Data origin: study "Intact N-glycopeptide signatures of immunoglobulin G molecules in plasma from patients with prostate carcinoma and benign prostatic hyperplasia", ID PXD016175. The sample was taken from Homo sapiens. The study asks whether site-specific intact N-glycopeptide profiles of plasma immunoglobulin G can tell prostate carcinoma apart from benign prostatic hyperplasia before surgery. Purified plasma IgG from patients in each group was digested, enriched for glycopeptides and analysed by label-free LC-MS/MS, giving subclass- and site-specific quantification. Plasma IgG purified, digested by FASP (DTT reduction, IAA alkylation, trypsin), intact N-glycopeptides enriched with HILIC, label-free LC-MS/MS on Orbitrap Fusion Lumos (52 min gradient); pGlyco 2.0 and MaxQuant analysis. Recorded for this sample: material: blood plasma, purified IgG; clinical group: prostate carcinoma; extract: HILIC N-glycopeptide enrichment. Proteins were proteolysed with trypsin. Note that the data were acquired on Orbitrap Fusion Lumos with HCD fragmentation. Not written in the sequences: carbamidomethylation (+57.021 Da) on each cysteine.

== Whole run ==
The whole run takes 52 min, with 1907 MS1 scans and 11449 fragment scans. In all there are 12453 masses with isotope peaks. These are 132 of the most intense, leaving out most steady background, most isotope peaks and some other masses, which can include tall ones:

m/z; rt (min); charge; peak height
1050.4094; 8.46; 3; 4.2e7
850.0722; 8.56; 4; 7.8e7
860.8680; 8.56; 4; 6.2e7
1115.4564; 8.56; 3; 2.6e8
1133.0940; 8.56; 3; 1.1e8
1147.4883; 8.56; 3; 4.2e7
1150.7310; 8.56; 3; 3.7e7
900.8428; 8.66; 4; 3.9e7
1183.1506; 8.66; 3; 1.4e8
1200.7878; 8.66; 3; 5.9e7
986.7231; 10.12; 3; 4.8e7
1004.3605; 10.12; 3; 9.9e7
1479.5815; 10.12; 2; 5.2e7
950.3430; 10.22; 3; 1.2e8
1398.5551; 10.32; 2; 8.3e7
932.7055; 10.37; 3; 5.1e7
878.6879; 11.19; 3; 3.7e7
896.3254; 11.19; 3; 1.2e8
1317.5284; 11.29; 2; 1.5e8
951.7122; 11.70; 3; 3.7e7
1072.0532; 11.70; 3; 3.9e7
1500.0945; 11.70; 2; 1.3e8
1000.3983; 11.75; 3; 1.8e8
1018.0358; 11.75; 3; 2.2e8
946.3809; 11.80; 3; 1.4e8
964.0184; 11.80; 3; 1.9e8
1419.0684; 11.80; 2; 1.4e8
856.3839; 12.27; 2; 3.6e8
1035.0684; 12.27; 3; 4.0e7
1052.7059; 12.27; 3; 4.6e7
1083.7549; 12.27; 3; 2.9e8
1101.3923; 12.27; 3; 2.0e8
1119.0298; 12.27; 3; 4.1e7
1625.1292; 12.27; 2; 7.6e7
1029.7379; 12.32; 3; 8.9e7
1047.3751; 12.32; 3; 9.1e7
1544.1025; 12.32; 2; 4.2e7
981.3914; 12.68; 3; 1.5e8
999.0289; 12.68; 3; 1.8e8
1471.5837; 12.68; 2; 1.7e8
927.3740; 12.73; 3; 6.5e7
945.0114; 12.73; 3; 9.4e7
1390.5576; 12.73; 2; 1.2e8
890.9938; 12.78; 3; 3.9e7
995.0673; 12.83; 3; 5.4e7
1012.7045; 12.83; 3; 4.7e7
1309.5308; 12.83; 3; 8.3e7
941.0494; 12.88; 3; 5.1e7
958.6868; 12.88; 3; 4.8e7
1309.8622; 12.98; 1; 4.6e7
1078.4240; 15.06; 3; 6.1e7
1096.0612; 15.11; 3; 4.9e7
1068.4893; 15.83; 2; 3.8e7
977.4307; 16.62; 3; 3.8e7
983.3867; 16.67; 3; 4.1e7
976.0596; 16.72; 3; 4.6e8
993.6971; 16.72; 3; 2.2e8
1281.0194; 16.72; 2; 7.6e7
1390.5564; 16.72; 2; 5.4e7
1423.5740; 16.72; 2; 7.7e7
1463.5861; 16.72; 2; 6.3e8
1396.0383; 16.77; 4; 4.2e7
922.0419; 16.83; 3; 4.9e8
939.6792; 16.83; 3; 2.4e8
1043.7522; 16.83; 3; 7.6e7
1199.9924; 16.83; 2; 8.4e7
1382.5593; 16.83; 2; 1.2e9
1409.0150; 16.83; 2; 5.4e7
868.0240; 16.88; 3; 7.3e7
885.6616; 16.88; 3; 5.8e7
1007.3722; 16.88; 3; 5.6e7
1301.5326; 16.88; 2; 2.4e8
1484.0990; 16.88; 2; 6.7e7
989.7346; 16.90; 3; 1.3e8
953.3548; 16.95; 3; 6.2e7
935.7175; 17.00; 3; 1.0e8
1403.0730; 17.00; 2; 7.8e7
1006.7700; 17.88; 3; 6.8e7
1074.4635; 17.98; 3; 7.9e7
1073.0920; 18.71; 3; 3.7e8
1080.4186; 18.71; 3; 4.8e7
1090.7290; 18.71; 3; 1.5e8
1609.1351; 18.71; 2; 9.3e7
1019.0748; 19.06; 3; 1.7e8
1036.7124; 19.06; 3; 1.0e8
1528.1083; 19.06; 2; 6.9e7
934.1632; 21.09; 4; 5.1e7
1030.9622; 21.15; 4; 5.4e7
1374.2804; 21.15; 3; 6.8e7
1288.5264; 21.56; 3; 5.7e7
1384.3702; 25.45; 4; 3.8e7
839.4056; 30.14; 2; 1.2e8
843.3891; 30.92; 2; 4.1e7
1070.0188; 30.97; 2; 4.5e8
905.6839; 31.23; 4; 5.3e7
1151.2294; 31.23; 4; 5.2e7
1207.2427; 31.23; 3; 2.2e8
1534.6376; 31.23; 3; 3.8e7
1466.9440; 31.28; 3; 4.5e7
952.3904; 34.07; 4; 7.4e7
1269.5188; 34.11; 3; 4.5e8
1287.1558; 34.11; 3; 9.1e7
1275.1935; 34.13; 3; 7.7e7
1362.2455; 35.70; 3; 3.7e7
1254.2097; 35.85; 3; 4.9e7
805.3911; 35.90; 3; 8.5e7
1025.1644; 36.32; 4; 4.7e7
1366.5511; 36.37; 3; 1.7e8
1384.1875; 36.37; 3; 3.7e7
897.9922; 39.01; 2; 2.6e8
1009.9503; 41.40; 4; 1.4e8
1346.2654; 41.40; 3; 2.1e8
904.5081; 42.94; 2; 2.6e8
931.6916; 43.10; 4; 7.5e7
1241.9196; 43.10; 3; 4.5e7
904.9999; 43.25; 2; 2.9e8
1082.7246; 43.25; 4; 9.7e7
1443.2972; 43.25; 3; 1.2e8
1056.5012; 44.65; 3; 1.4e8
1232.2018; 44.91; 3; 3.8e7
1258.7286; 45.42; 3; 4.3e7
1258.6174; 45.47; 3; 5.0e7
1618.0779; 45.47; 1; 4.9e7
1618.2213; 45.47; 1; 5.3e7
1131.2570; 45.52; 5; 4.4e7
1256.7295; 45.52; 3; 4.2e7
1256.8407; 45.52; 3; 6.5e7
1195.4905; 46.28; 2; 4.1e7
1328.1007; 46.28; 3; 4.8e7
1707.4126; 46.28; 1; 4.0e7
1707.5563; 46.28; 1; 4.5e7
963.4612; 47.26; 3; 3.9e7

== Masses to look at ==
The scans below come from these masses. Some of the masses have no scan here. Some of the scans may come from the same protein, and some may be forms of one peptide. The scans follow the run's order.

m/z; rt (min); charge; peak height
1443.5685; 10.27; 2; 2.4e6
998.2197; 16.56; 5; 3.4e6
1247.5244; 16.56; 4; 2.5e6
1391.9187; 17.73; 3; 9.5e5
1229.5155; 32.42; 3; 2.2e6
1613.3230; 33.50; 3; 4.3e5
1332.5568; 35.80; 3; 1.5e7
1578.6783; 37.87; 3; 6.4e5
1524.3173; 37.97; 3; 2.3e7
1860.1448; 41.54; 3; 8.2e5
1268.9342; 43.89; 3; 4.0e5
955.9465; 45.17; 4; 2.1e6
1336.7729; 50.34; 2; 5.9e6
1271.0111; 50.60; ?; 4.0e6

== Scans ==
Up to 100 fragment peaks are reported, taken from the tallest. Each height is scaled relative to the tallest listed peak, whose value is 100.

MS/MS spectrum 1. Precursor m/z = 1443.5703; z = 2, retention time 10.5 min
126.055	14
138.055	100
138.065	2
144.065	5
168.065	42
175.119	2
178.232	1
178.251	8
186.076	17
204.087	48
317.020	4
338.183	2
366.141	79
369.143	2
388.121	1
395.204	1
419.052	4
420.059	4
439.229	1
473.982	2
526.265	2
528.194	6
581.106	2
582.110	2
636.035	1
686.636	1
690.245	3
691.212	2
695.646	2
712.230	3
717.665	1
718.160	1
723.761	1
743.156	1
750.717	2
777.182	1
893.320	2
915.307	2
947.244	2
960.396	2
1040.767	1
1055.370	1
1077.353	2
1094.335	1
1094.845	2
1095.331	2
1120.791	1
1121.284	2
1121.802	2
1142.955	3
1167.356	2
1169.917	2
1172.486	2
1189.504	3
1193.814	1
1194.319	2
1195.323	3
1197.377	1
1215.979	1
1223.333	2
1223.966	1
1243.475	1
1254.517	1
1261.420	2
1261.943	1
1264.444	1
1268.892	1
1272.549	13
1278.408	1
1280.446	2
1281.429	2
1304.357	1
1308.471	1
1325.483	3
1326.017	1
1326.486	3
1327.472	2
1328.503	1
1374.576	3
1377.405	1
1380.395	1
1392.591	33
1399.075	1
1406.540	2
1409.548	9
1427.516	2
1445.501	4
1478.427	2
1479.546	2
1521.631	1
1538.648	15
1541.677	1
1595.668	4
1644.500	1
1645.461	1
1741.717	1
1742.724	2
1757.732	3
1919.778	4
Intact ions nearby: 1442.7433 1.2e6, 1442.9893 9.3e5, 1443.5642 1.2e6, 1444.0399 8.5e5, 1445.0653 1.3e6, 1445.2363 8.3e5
Peaks accounted for: [(175.119, "y1 +R"), (338.183, "y2 +Y"), (439.229, "y3 +T"), (526.265, "y4 +S"), (369.143, "b3-18"), (138.055, "HexNAc fragment oxonium"), (144.065, "HexNAc fragment oxonium"), (168.065, "HexNAc-2H2O oxonium"), (186.076, "HexNAc-H2O oxonium"), (204.087, "HexNAc oxonium"), (366.141, "HexHexNAc oxonium"), (528.194, "Hex2HexNAc oxonium"), (960.396, "Y4(2+)"), (1189.504, "Y0"), (1392.591, "Y1"), (1538.648, "Y1+Fuc"), (1595.668, "Y2"), (1741.717, "Y2+Fuc"), (1757.732, "Y3"), (1919.778, "Y4"), (1742.724, "Y2+Fuc M+1")]
Ranking:
1. EEQYNSTYR with an N-glycan of about 1696 Da, composition not settled, taking the precursor as the M+1 isotope peak: 90%

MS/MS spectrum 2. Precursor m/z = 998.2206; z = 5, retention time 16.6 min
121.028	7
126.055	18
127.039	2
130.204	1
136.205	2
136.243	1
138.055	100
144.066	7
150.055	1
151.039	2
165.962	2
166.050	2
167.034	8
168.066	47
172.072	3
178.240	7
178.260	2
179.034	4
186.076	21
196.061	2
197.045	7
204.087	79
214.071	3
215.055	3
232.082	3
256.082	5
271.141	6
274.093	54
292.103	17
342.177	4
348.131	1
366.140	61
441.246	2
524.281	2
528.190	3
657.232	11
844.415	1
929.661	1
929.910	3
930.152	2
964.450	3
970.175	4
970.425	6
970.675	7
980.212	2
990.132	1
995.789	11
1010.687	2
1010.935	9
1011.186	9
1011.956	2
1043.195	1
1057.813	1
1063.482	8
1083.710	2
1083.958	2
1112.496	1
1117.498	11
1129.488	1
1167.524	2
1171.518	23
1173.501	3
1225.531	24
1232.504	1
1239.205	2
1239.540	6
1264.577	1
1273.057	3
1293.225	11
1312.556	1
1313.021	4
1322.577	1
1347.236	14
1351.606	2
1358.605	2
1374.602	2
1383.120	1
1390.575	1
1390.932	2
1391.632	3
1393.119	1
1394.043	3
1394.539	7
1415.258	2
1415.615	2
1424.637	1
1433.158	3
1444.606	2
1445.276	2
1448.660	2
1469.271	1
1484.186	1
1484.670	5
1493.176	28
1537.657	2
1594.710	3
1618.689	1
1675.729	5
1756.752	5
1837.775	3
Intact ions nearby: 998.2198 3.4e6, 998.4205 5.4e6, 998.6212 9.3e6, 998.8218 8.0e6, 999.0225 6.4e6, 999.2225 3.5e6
Peaks accounted for: [(172.072, "b2 +GN"), (271.141, "b3 +V"), (342.177, "b4 +A"), (441.246, "b5 +V"), (1448.660, "b14"), (844.415, "y7-18"), (1112.496, "y19-17(2+)"), (524.281, "b6-18"), (138.055, "HexNAc fragment oxonium"), (144.066, "HexNAc fragment oxonium"), (168.066, "HexNAc-2H2O oxonium"), (186.076, "HexNAc-H2O oxonium"), (204.087, "HexNAc oxonium"), (274.093, "NeuAc-H2O oxonium"), (292.103, "NeuAc oxonium"), (366.140, "HexHexNAc oxonium"), (528.190, "Hex2HexNAc oxonium"), (657.232, "HexHexNAcNeuAc oxonium"), (995.789, "Y1(3+)"), (1063.482, "Y2(3+)")]
Ranking:
1. GNVAVTVSGHTCQHWSAQTPHTHN(HexNAc4Hex5NeuAc2)R: 90%

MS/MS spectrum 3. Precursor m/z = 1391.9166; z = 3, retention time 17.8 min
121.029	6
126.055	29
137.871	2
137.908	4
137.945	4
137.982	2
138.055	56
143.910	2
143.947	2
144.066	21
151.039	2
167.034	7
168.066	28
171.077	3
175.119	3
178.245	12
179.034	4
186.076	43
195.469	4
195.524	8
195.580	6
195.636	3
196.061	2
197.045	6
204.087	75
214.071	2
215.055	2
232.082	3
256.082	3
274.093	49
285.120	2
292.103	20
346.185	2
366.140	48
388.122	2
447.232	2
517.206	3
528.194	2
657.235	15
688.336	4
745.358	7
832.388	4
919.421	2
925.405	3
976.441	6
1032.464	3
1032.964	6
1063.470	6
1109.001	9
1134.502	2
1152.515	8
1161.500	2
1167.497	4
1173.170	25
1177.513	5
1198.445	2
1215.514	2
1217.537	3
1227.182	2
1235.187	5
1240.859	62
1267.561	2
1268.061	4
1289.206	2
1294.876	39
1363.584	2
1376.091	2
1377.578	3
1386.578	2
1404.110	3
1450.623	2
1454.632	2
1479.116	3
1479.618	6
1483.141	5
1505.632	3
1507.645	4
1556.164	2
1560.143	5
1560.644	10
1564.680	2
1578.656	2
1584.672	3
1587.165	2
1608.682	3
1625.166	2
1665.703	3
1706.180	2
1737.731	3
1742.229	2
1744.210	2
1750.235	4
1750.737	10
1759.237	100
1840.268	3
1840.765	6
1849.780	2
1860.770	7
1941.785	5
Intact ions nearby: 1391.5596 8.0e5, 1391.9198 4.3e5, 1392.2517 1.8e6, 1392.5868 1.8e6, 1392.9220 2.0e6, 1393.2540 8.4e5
Peaks accounted for: [(175.119, "y1 +R"), (346.185, "y3 +GN"), (447.232, "y4 +T"), (688.336, "y7 +PGS"), (745.358, "y8 +G"), (832.388, "y9 +S"), (919.421, "y10 +S"), (976.441, "y11 +G"), (1063.470, "y12 +S"), (1177.513, "y13 +N"), (1363.584, "y14 +W"), (1450.623, "y15 +S"), (1507.645, "y16 +G"), (1665.703, "y18 +SA"), (1849.780, "y20 +PS"), (925.405, "y20(2+)"), (1109.001, "y23(2+) +PRN"), (1152.515, "y24(2+) +S"), (1267.561, "y26(2+) +TE"), (1404.110, "y29(2+) +GSE"), (1454.632, "y30(2+) +T"), (1483.141, "y31(2+) +G"), (1564.680, "y32(2+) +Y"), (1556.164, "y32-17(2+)"), (285.120, "b4-18"), (138.055, "HexNAc fragment oxonium"), (144.066, "HexNAc fragment oxonium"), (168.066, "HexNAc-2H2O oxonium"), (186.076, "HexNAc-H2O oxonium"), (204.087, "HexNAc oxonium"), (274.093, "NeuAc-H2O oxonium"), (292.103, "NeuAc oxonium"), (366.140, "HexHexNAc oxonium"), (657.235, "HexHexNAcNeuAc oxonium"), (1173.170, "Y0(3+)"), (1240.859, "Y1(3+)"), (1759.237, "Y0(2+)"), (1860.770, "Y1(2+)"), (1268.061, "y26(2+) M+1")]
Ranking:
1. GGSTSYGTGSETESPRNPSSAGSWNSGSSGPGSTGNR with O-linked sugar of composition HexNAc1Hex1NeuAc1 (+656.228 Da) (unlocalised): 90%

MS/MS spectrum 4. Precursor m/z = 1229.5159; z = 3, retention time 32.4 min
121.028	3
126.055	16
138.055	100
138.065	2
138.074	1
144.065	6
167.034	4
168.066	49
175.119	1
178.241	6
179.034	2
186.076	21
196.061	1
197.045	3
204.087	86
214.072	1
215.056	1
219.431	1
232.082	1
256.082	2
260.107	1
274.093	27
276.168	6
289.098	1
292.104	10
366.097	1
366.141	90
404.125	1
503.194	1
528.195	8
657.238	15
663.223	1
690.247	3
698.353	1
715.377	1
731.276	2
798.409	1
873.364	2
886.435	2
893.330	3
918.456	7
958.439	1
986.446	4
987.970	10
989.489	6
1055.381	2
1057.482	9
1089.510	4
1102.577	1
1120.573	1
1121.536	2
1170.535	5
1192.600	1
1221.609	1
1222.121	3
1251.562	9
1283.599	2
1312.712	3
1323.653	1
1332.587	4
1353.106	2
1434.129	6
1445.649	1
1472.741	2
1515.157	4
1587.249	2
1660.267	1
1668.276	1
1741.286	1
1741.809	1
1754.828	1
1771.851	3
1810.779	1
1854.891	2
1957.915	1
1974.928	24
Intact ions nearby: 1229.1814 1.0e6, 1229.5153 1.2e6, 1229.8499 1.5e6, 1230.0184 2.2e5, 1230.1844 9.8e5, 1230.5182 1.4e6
Peaks accounted for: [(175.119, "y1 +R"), (276.168, "y2 +T"), (715.377, "y6"), (260.107, "b2 +VC"), (503.194, "b4 +QD"), (663.223, "b5 +C"), (873.364, "b7 +PL"), (986.446, "b8 +L"), (1057.482, "b9 +A"), (698.353, "y6-17"), (138.055, "HexNAc fragment oxonium"), (144.065, "HexNAc fragment oxonium"), (168.066, "HexNAc-2H2O oxonium"), (186.076, "HexNAc-H2O oxonium"), (204.087, "HexNAc oxonium"), (274.093, "NeuAc-H2O oxonium"), (292.104, "NeuAc oxonium"), (366.141, "HexHexNAc oxonium"), (528.195, "Hex2HexNAc oxonium"), (657.238, "HexHexNAcNeuAc oxonium"), (886.435, "Y0(2+)"), (987.970, "Y1(2+)"), (1089.510, "Y2(2+)"), (1170.535, "Y3(2+)"), (1251.562, "Y4(2+)"), (1332.587, "Y5(2+)"), (1771.851, "Y0"), (1974.928, "Y1"), (289.098, "internal-CQ"), (404.125, "internal-CQD")]
Ranking:
1. VCQDCPLLAPLN(HexNAc4Hex5NeuAc1)DTR via the M+1 peak: 90%

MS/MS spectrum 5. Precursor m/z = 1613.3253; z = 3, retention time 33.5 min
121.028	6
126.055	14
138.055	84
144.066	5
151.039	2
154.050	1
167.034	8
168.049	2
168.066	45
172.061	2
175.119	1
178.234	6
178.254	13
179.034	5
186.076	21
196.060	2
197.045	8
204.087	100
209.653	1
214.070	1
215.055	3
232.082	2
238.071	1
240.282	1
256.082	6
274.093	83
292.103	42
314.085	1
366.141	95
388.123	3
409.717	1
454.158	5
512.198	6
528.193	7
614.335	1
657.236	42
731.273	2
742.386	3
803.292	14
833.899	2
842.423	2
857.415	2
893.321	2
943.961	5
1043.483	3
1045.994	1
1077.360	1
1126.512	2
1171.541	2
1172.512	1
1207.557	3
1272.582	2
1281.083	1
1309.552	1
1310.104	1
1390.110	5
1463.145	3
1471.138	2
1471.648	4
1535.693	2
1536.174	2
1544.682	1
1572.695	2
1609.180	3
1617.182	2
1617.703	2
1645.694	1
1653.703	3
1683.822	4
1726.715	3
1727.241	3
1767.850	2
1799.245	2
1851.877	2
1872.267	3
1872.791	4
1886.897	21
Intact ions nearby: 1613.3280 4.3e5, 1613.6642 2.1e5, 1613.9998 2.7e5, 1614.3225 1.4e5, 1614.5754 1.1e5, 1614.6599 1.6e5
Peaks accounted for: [(175.119, "y1 +R"), (614.335, "y4 +YYL"), (742.386, "y5 +Q"), (857.415, "y6 +D"), (1043.483, "y8 +GE"), (1171.541, "y9 +Q"), (1272.582, "y10 +T"), (138.055, "HexNAc fragment oxonium"), (144.066, "HexNAc fragment oxonium"), (168.066, "HexNAc-2H2O oxonium"), (186.076, "HexNAc-H2O oxonium"), (204.087, "HexNAc oxonium"), (274.093, "NeuAc-H2O oxonium"), (292.103, "NeuAc oxonium"), (366.141, "HexHexNAc oxonium"), (512.198, "HexHexNAcFuc oxonium"), (528.193, "Hex2HexNAc oxonium"), (657.236, "HexHexNAcNeuAc oxonium"), (842.423, "Y0(2+)"), (943.961, "Y1(2+)"), (1126.512, "Y3(2+)"), (1207.557, "Y4(2+)"), (1683.822, "Y0"), (1886.897, "Y1")]
Ranking:
1. LANLTQGEDQYYLR with an N-glycan of about 3153 Da, composition not settled, taking the precursor as the M+1 isotope peak: 90%

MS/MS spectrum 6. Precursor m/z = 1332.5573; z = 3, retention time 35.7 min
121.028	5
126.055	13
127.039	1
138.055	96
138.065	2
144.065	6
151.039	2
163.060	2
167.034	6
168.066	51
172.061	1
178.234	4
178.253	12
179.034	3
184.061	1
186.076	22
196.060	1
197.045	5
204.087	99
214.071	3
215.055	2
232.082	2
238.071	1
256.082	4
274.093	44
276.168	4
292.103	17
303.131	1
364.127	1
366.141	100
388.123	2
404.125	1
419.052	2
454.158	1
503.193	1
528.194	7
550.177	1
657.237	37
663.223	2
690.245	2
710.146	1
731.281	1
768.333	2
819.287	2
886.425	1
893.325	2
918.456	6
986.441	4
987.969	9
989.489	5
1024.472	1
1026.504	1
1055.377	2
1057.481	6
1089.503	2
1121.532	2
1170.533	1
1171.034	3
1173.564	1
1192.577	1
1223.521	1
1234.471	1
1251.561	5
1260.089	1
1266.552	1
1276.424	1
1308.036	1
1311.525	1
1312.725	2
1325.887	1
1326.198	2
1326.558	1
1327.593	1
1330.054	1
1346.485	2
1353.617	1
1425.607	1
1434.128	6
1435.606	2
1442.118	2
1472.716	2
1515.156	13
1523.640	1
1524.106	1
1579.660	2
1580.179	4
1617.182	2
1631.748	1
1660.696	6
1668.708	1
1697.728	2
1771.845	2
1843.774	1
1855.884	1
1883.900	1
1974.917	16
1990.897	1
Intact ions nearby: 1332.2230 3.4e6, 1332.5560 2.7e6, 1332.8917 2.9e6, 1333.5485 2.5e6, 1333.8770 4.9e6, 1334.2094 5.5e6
Peaks accounted for: [(276.168, "y2 +TR"), (503.193, "b4"), (663.223, "b5 +C"), (986.441, "b8 +PLL"), (1057.481, "b9 +A"), (138.055, "HexNAc fragment oxonium"), (144.065, "HexNAc fragment oxonium"), (168.066, "HexNAc-2H2O oxonium"), (186.076, "HexNAc-H2O oxonium"), (204.087, "HexNAc oxonium"), (366.141, "HexHexNAc oxonium"), (528.194, "Hex2HexNAc oxonium"), (886.425, "Y0(2+)"), (987.969, "Y1(2+)"), (1089.503, "Y2(2+)"), (1170.533, "Y3(2+)"), (1251.561, "Y4(2+)"), (1771.845, "Y0"), (1974.917, "Y1"), (404.125, "internal-CQD"), (1171.034, "Y3(2+) M+1")]
Ranking:
1. VCQDCPLLAPLNDTR plus an N-glycan near 2223 Da; its composition is open, taking the precursor as the M+1 isotope peak: 90%

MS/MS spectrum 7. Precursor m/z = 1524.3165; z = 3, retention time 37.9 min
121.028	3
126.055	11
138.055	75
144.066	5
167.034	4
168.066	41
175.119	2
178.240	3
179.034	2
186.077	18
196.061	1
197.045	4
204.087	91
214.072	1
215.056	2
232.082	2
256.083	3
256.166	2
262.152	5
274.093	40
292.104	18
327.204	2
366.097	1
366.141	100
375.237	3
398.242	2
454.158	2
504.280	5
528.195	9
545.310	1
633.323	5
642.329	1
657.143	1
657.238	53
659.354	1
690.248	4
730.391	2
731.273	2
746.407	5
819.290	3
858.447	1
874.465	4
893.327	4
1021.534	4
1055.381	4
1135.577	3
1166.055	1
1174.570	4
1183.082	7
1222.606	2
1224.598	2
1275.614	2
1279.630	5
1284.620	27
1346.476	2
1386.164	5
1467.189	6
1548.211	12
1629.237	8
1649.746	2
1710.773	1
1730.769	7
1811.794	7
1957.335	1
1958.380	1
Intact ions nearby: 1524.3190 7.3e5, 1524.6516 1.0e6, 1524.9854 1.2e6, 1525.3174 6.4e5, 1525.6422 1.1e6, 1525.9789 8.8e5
Peaks accounted for: [(175.119, "y1 +R"), (262.152, "y2 +S"), (375.237, "y3 +I"), (504.280, "y4 +E"), (633.323, "y5 +E"), (746.407, "y6 +L"), (874.465, "y7 +Q"), (1021.534, "y8 +F"), (1135.577, "y9 +N"), (1222.606, "y10 +S"), (1279.630, "y11 +G"), (256.166, "b3 +AAL"), (327.204, "b4 +A"), (398.242, "b5 +A"), (545.310, "b6 +F"), (659.354, "b7 +N"), (730.391, "b8 +A"), (858.447, "b9 +Q"), (642.329, "b7-17"), (138.055, "HexNAc fragment oxonium"), (144.066, "HexNAc fragment oxonium"), (168.066, "HexNAc-2H2O oxonium"), (186.077, "HexNAc-H2O oxonium"), (204.087, "HexNAc oxonium"), (274.093, "NeuAc-H2O oxonium"), (292.104, "NeuAc oxonium"), (366.141, "HexHexNAc oxonium"), (528.195, "Hex2HexNAc oxonium"), (657.238, "HexHexNAcNeuAc oxonium"), (1183.082, "Y0(2+)"), (1284.620, "Y1(2+)"), (1386.164, "Y2(2+)"), (1467.189, "Y3(2+)"), (1548.211, "Y4(2+)"), (1629.237, "Y5(2+)")]
Ranking:
1. AALAAFNAQNN(HexNAc4Hex5NeuAc2)GSNFQLEEISR via the M+1 peak: 90%

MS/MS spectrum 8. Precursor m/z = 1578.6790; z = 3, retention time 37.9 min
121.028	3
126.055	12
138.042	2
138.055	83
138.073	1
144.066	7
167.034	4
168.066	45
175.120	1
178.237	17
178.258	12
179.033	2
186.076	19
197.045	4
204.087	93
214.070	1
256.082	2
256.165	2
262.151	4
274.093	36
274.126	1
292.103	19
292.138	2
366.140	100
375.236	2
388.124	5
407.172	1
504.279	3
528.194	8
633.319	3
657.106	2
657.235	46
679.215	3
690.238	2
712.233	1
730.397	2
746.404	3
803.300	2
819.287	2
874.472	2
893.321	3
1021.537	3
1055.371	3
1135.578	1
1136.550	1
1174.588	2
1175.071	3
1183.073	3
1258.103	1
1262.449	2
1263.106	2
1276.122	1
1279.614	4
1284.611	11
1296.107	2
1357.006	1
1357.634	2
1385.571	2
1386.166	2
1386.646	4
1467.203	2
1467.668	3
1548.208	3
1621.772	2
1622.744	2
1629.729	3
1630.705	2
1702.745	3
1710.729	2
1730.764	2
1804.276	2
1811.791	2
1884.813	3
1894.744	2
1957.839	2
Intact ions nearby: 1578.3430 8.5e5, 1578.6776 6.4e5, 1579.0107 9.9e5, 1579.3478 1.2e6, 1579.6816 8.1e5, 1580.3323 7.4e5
Peaks accounted for: [(175.120, "y1 +R"), (262.151, "y2 +S"), (375.236, "y3 +I"), (504.279, "y4 +E"), (633.319, "y5 +E"), (746.404, "y6 +L"), (874.472, "y7 +Q"), (1021.537, "y8 +F"), (1135.578, "y9 +N"), (1279.614, "y11 +GS"), (256.165, "b3 +AAL"), (730.397, "b8"), (138.055, "HexNAc fragment oxonium"), (144.066, "HexNAc fragment oxonium"), (168.066, "HexNAc-2H2O oxonium"), (186.076, "HexNAc-H2O oxonium"), (204.087, "HexNAc oxonium"), (274.093, "NeuAc-H2O oxonium"), (292.103, "NeuAc oxonium"), (366.140, "HexHexNAc oxonium"), (528.194, "Hex2HexNAc oxonium"), (657.235, "HexHexNAcNeuAc oxonium"), (1183.073, "Y0(2+)"), (1284.611, "Y1(2+)"), (1357.634, "Y1+Fuc(2+)"), (1386.166, "Y2(2+)"), (1467.203, "Y3(2+)"), (1548.208, "Y4(2+)")]
Ranking:
1. AALAAFNAQNNGSNFQLEEISR with an N-glycan of about 2368 Da, composition not settled, taking the precursor as the M+1 isotope peak: 90%

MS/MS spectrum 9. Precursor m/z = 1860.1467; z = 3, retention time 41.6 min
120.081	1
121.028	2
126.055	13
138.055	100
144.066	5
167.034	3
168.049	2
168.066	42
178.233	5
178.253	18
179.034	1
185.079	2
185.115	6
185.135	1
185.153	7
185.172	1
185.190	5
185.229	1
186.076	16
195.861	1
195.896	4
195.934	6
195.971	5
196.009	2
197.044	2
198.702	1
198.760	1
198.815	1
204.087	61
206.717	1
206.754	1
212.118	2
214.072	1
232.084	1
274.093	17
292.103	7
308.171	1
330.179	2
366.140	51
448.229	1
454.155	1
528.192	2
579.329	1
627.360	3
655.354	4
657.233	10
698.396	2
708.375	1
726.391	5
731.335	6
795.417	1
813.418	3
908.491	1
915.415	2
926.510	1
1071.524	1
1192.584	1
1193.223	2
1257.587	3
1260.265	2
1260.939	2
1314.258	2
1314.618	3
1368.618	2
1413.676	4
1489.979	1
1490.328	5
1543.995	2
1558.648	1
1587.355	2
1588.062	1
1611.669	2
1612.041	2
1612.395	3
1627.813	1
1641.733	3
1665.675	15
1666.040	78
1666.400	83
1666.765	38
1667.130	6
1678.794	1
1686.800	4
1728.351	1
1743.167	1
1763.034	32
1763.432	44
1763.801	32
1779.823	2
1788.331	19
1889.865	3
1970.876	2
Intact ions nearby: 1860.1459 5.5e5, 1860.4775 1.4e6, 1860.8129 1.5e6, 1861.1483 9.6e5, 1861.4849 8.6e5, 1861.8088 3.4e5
Peaks accounted for: [(731.335, "y6"), (915.415, "y8 +PS"), (1071.524, "y9 +R"), (1257.587, "y10 +W"), (1413.676, "y12 +GV"), (1627.813, "y14 +TI"), (655.354, "b6"), (726.391, "b7 +A"), (813.418, "b8 +S"), (926.510, "b9 +I"), (330.179, "b3-18"), (708.375, "b7-18"), (795.417, "b8-18"), (908.491, "b9-18"), (627.360, "a6"), (698.396, "a7"), (138.055, "HexNAc fragment oxonium"), (144.066, "HexNAc fragment oxonium"), (168.066, "HexNAc-2H2O oxonium"), (186.076, "HexNAc-H2O oxonium"), (204.087, "HexNAc oxonium"), (274.093, "NeuAc-H2O oxonium"), (292.103, "NeuAc oxonium"), (366.140, "HexHexNAc oxonium"), (528.192, "Hex2HexNAc oxonium"), (657.233, "HexHexNAcNeuAc oxonium"), (1192.584, "Y1(3+)"), (1260.265, "Y2(3+)"), (1686.800, "Y0(2+)"), (1788.331, "Y1(2+)"), (1889.865, "Y2(2+)"), (308.171, "internal-LGH"), (120.081, "imm(F)")]
Ranking:
1. FSLLGHASISCTVEN(HexNAc4Hex5NeuAc2)ETIGVWRPSPPTCEK via the M+1 peak: 90%

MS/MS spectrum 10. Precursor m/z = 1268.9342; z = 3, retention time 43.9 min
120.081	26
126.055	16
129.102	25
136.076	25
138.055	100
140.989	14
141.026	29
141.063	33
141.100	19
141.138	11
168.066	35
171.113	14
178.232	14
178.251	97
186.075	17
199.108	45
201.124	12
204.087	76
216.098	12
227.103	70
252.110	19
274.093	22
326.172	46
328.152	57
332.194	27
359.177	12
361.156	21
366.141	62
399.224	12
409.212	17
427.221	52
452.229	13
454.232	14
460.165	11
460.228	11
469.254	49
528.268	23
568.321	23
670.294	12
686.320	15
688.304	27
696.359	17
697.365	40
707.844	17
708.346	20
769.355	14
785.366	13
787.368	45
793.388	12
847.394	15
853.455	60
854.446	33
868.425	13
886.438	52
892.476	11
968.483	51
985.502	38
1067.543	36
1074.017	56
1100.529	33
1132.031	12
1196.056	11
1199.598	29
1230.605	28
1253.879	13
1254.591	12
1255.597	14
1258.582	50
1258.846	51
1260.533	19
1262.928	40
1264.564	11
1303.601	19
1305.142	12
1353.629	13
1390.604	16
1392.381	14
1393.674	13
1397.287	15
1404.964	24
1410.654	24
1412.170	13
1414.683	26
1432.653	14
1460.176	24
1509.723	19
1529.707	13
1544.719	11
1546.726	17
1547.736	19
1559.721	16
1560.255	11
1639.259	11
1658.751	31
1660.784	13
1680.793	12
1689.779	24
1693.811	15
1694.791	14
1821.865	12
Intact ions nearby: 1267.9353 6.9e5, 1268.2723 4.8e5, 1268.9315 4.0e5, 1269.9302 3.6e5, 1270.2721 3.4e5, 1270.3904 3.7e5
Peaks accounted for: [(332.194, "y3 +NAK"), (469.254, "y4 +H"), (568.321, "y5 +V"), (697.365, "y6 +E"), (853.455, "y8 +GV"), (968.483, "y9 +D"), (1067.543, "y10 +V"), (1230.605, "y11 +Y"), (1546.726, "y13 +NW(ox)"), (1693.811, "y14 +F"), (847.394, "y14(2+)"), (1821.865, "y15 +Q"), (1074.017, "y18(2+) +PEV"), (1196.056, "y20(2+) +ED"), (1303.601, "y22(2+) +SQ"), (1410.654, "y24(2+) +DV"), (1460.176, "y25(2+) +V"), (1509.723, "y26(2+) +V"), (1639.259, "y28(2+) +CV"), (1689.779, "y29(2+) +T"), (199.108, "b2 +TP"), (328.152, "b3 +E"), (427.221, "b4 +V"), (528.268, "b5 +T"), (688.304, "b6 +C"), (787.368, "b7 +V"), (886.438, "b8 +V"), (985.502, "b9 +V"), (1100.529, "b10 +D"), (1199.598, "b11 +V"), (1414.683, "b13 +SQ"), (1658.751, "b15 +ED"), (129.102, "y1-18"), (201.124, "y2-17"), (452.229, "y4-17"), (707.844, "y12-18(2+)"), (708.346, "y12-17(2+)"), (1529.707, "y13-17"), (1680.793, "y29-18(2+)"), (409.212, "b4-18"), (670.294, "b6-18"), (769.355, "b7-18"), (868.425, "b8-18"), (171.113, "a2"), (399.224, "a4"), (1262.928, "p-18(3+)"), (216.098, "internal-SQ"), (227.103, "internal-PE"), (252.110, "internal-HN"), (326.172, "internal-PEV"), (359.177, "internal-CVV"), (361.156, "internal-VTC"), (454.232, "internal-PEVQ"), (686.320, "internal-PEVTCV"), (120.081, "imm(F)"), (136.076, "imm(Y)"), (1547.736, "y13 M+1")]
Ranking:
1. TPEVTCVVVDVSQEDPEVQFNW(ox)YVDGVEVHNAK: 75%

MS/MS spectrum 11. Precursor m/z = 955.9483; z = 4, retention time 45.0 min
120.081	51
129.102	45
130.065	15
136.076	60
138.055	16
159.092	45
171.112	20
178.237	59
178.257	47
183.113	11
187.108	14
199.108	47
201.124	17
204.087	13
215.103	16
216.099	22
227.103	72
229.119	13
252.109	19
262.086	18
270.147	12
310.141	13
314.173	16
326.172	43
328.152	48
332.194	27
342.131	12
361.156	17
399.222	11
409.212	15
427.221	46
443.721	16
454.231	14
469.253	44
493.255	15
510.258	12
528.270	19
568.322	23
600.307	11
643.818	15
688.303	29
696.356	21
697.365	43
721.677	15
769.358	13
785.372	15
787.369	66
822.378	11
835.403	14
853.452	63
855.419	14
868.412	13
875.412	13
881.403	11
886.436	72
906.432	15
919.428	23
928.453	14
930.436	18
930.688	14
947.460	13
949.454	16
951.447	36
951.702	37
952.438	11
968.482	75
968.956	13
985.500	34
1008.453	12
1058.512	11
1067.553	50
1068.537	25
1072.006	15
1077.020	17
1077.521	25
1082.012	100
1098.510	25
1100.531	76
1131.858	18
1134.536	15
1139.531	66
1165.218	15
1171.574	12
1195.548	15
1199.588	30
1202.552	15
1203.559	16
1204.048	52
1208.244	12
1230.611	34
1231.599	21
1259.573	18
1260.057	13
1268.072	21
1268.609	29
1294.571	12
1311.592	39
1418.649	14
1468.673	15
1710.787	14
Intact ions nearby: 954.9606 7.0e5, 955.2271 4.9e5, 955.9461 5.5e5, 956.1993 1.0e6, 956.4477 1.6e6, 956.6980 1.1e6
Peaks accounted for: [(332.194, "y3 +NAK"), (469.253, "y4 +H"), (568.322, "y5 +V"), (697.365, "y6 +E"), (853.452, "y8 +GV"), (968.482, "y9 +D"), (1067.553, "y10 +V"), (1230.611, "y11 +Y"), (919.428, "y15(2+)"), (968.956, "y16(2+) +V"), (1082.012, "y18(2+) +PE"), (721.677, "y18(3+)"), (1139.531, "y19(2+) +D"), (1204.048, "y20(2+) +E"), (1268.072, "y21(2+) +Q"), (1311.592, "y22(2+) +S"), (1418.649, "y24(2+) +DV"), (1098.510, "y28(3+)"), (1165.218, "y30(3+) +VT"), (930.688, "y32(4+) +PE"), (199.108, "b2 +TP"), (328.152, "b3 +E"), (427.221, "b4 +V"), (528.270, "b5 +T"), (688.303, "b6 +C"), (787.369, "b7 +V"), (886.436, "b8 +V"), (985.500, "b9 +V"), (1100.531, "b10 +D"), (1199.588, "b11 +V"), (129.102, "y1-18"), (201.124, "y2-17"), (1195.548, "y20-17(2+)"), (1259.573, "y21-17(2+)"), (310.141, "b3-18"), (409.212, "b4-18"), (510.258, "b5-18"), (769.358, "b7-18"), (1268.609, "b12-18"), (171.112, "a2"), (399.222, "a4"), (951.447, "p-18(4+)"), (951.702, "p-17(4+)"), (187.108, "internal-VS"), (215.103, "internal-VD"), (216.099, "internal-SQ"), (227.103, "internal-PE"), (229.119, "internal-EV"), (252.109, "internal-HN"), (262.086, "internal-TC"), (314.173, "internal-VVD"), (326.172, "internal-PEV"), (342.131, "internal-EDP"), (361.156, "internal-VTC"), (454.231, "internal-PEVQ"), (120.081, "imm(F)"), (136.076, "imm(Y)"), (159.092, "imm(W)")]
Ranking:
1. TPEVTCVVVDVSQEDPEVQFNW(diox)YVDGVEVHNAK: 85%

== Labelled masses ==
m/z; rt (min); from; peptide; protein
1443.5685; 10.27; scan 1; EEQYNSTYR carrying about 1696 Da of N-glycan of unsettled composition, taking the precursor as the M+1 isotope peak; Immunoglobulin gamma-1 heavy chain (P0DOX5) (or a close relative)
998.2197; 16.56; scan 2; GNVAVTVSGHTCQHWSAQTPHTHN(HexNAc4Hex5NeuAc2)R; PLG
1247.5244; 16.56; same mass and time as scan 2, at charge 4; GNVAVTVSGHTCQHWSAQTPHTHN(HexNAc4Hex5NeuAc2)R; PLG
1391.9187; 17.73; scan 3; GGSTSYGTGSETESPRNPSSAGSWNSGSSGPGSTGNR and O-linked sugar of composition HexNAc1Hex1NeuAc1 (+656.228 Da), position not fixed by the fragments; FGA
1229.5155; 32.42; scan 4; VCQDCPLLAPLN(HexNAc4Hex5NeuAc1)DTR via the M+1 peak; AHSG
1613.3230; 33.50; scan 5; LANLTQGEDQYYLR plus an N-glycan near 3153 Da; its composition is open, taking the precursor as the M+1 isotope peak; CLU
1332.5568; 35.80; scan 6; VCQDCPLLAPLNDTR plus an N-glycan near 2223 Da; its composition is open, taking the precursor as the M+1 isotope peak; AHSG
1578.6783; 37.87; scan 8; AALAAFNAQNNGSNFQLEEISR plus an N-glycan near 2368 Da; its composition is open, taking the precursor as the M+1 isotope peak; AHSG
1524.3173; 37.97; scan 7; AALAAFNAQNN(HexNAc4Hex5NeuAc2)GSNFQLEEISR via the M+1 peak; AHSG
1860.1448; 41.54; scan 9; FSLLGHASISCTVEN(HexNAc4Hex5NeuAc2)ETIGVWRPSPPTCEK via the M+1 peak; C4BPA
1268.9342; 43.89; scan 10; TPEVTCVVVDVSQEDPEVQFNW(ox)YVDGVEVHNAK (uncertain); IGHG4, if the peptide is right
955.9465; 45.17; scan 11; TPEVTCVVVDVSQEDPEVQFNW(diox)YVDGVEVHNAK; IGHG4
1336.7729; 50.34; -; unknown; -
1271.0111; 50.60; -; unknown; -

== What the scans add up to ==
- Scans 4, 6, 7 and 8: 2 peptides of Alpha-2-HS-glycoprotein (AHSG, P02765). These scans cover residues 145-159 and 166-187 of its 367 residues.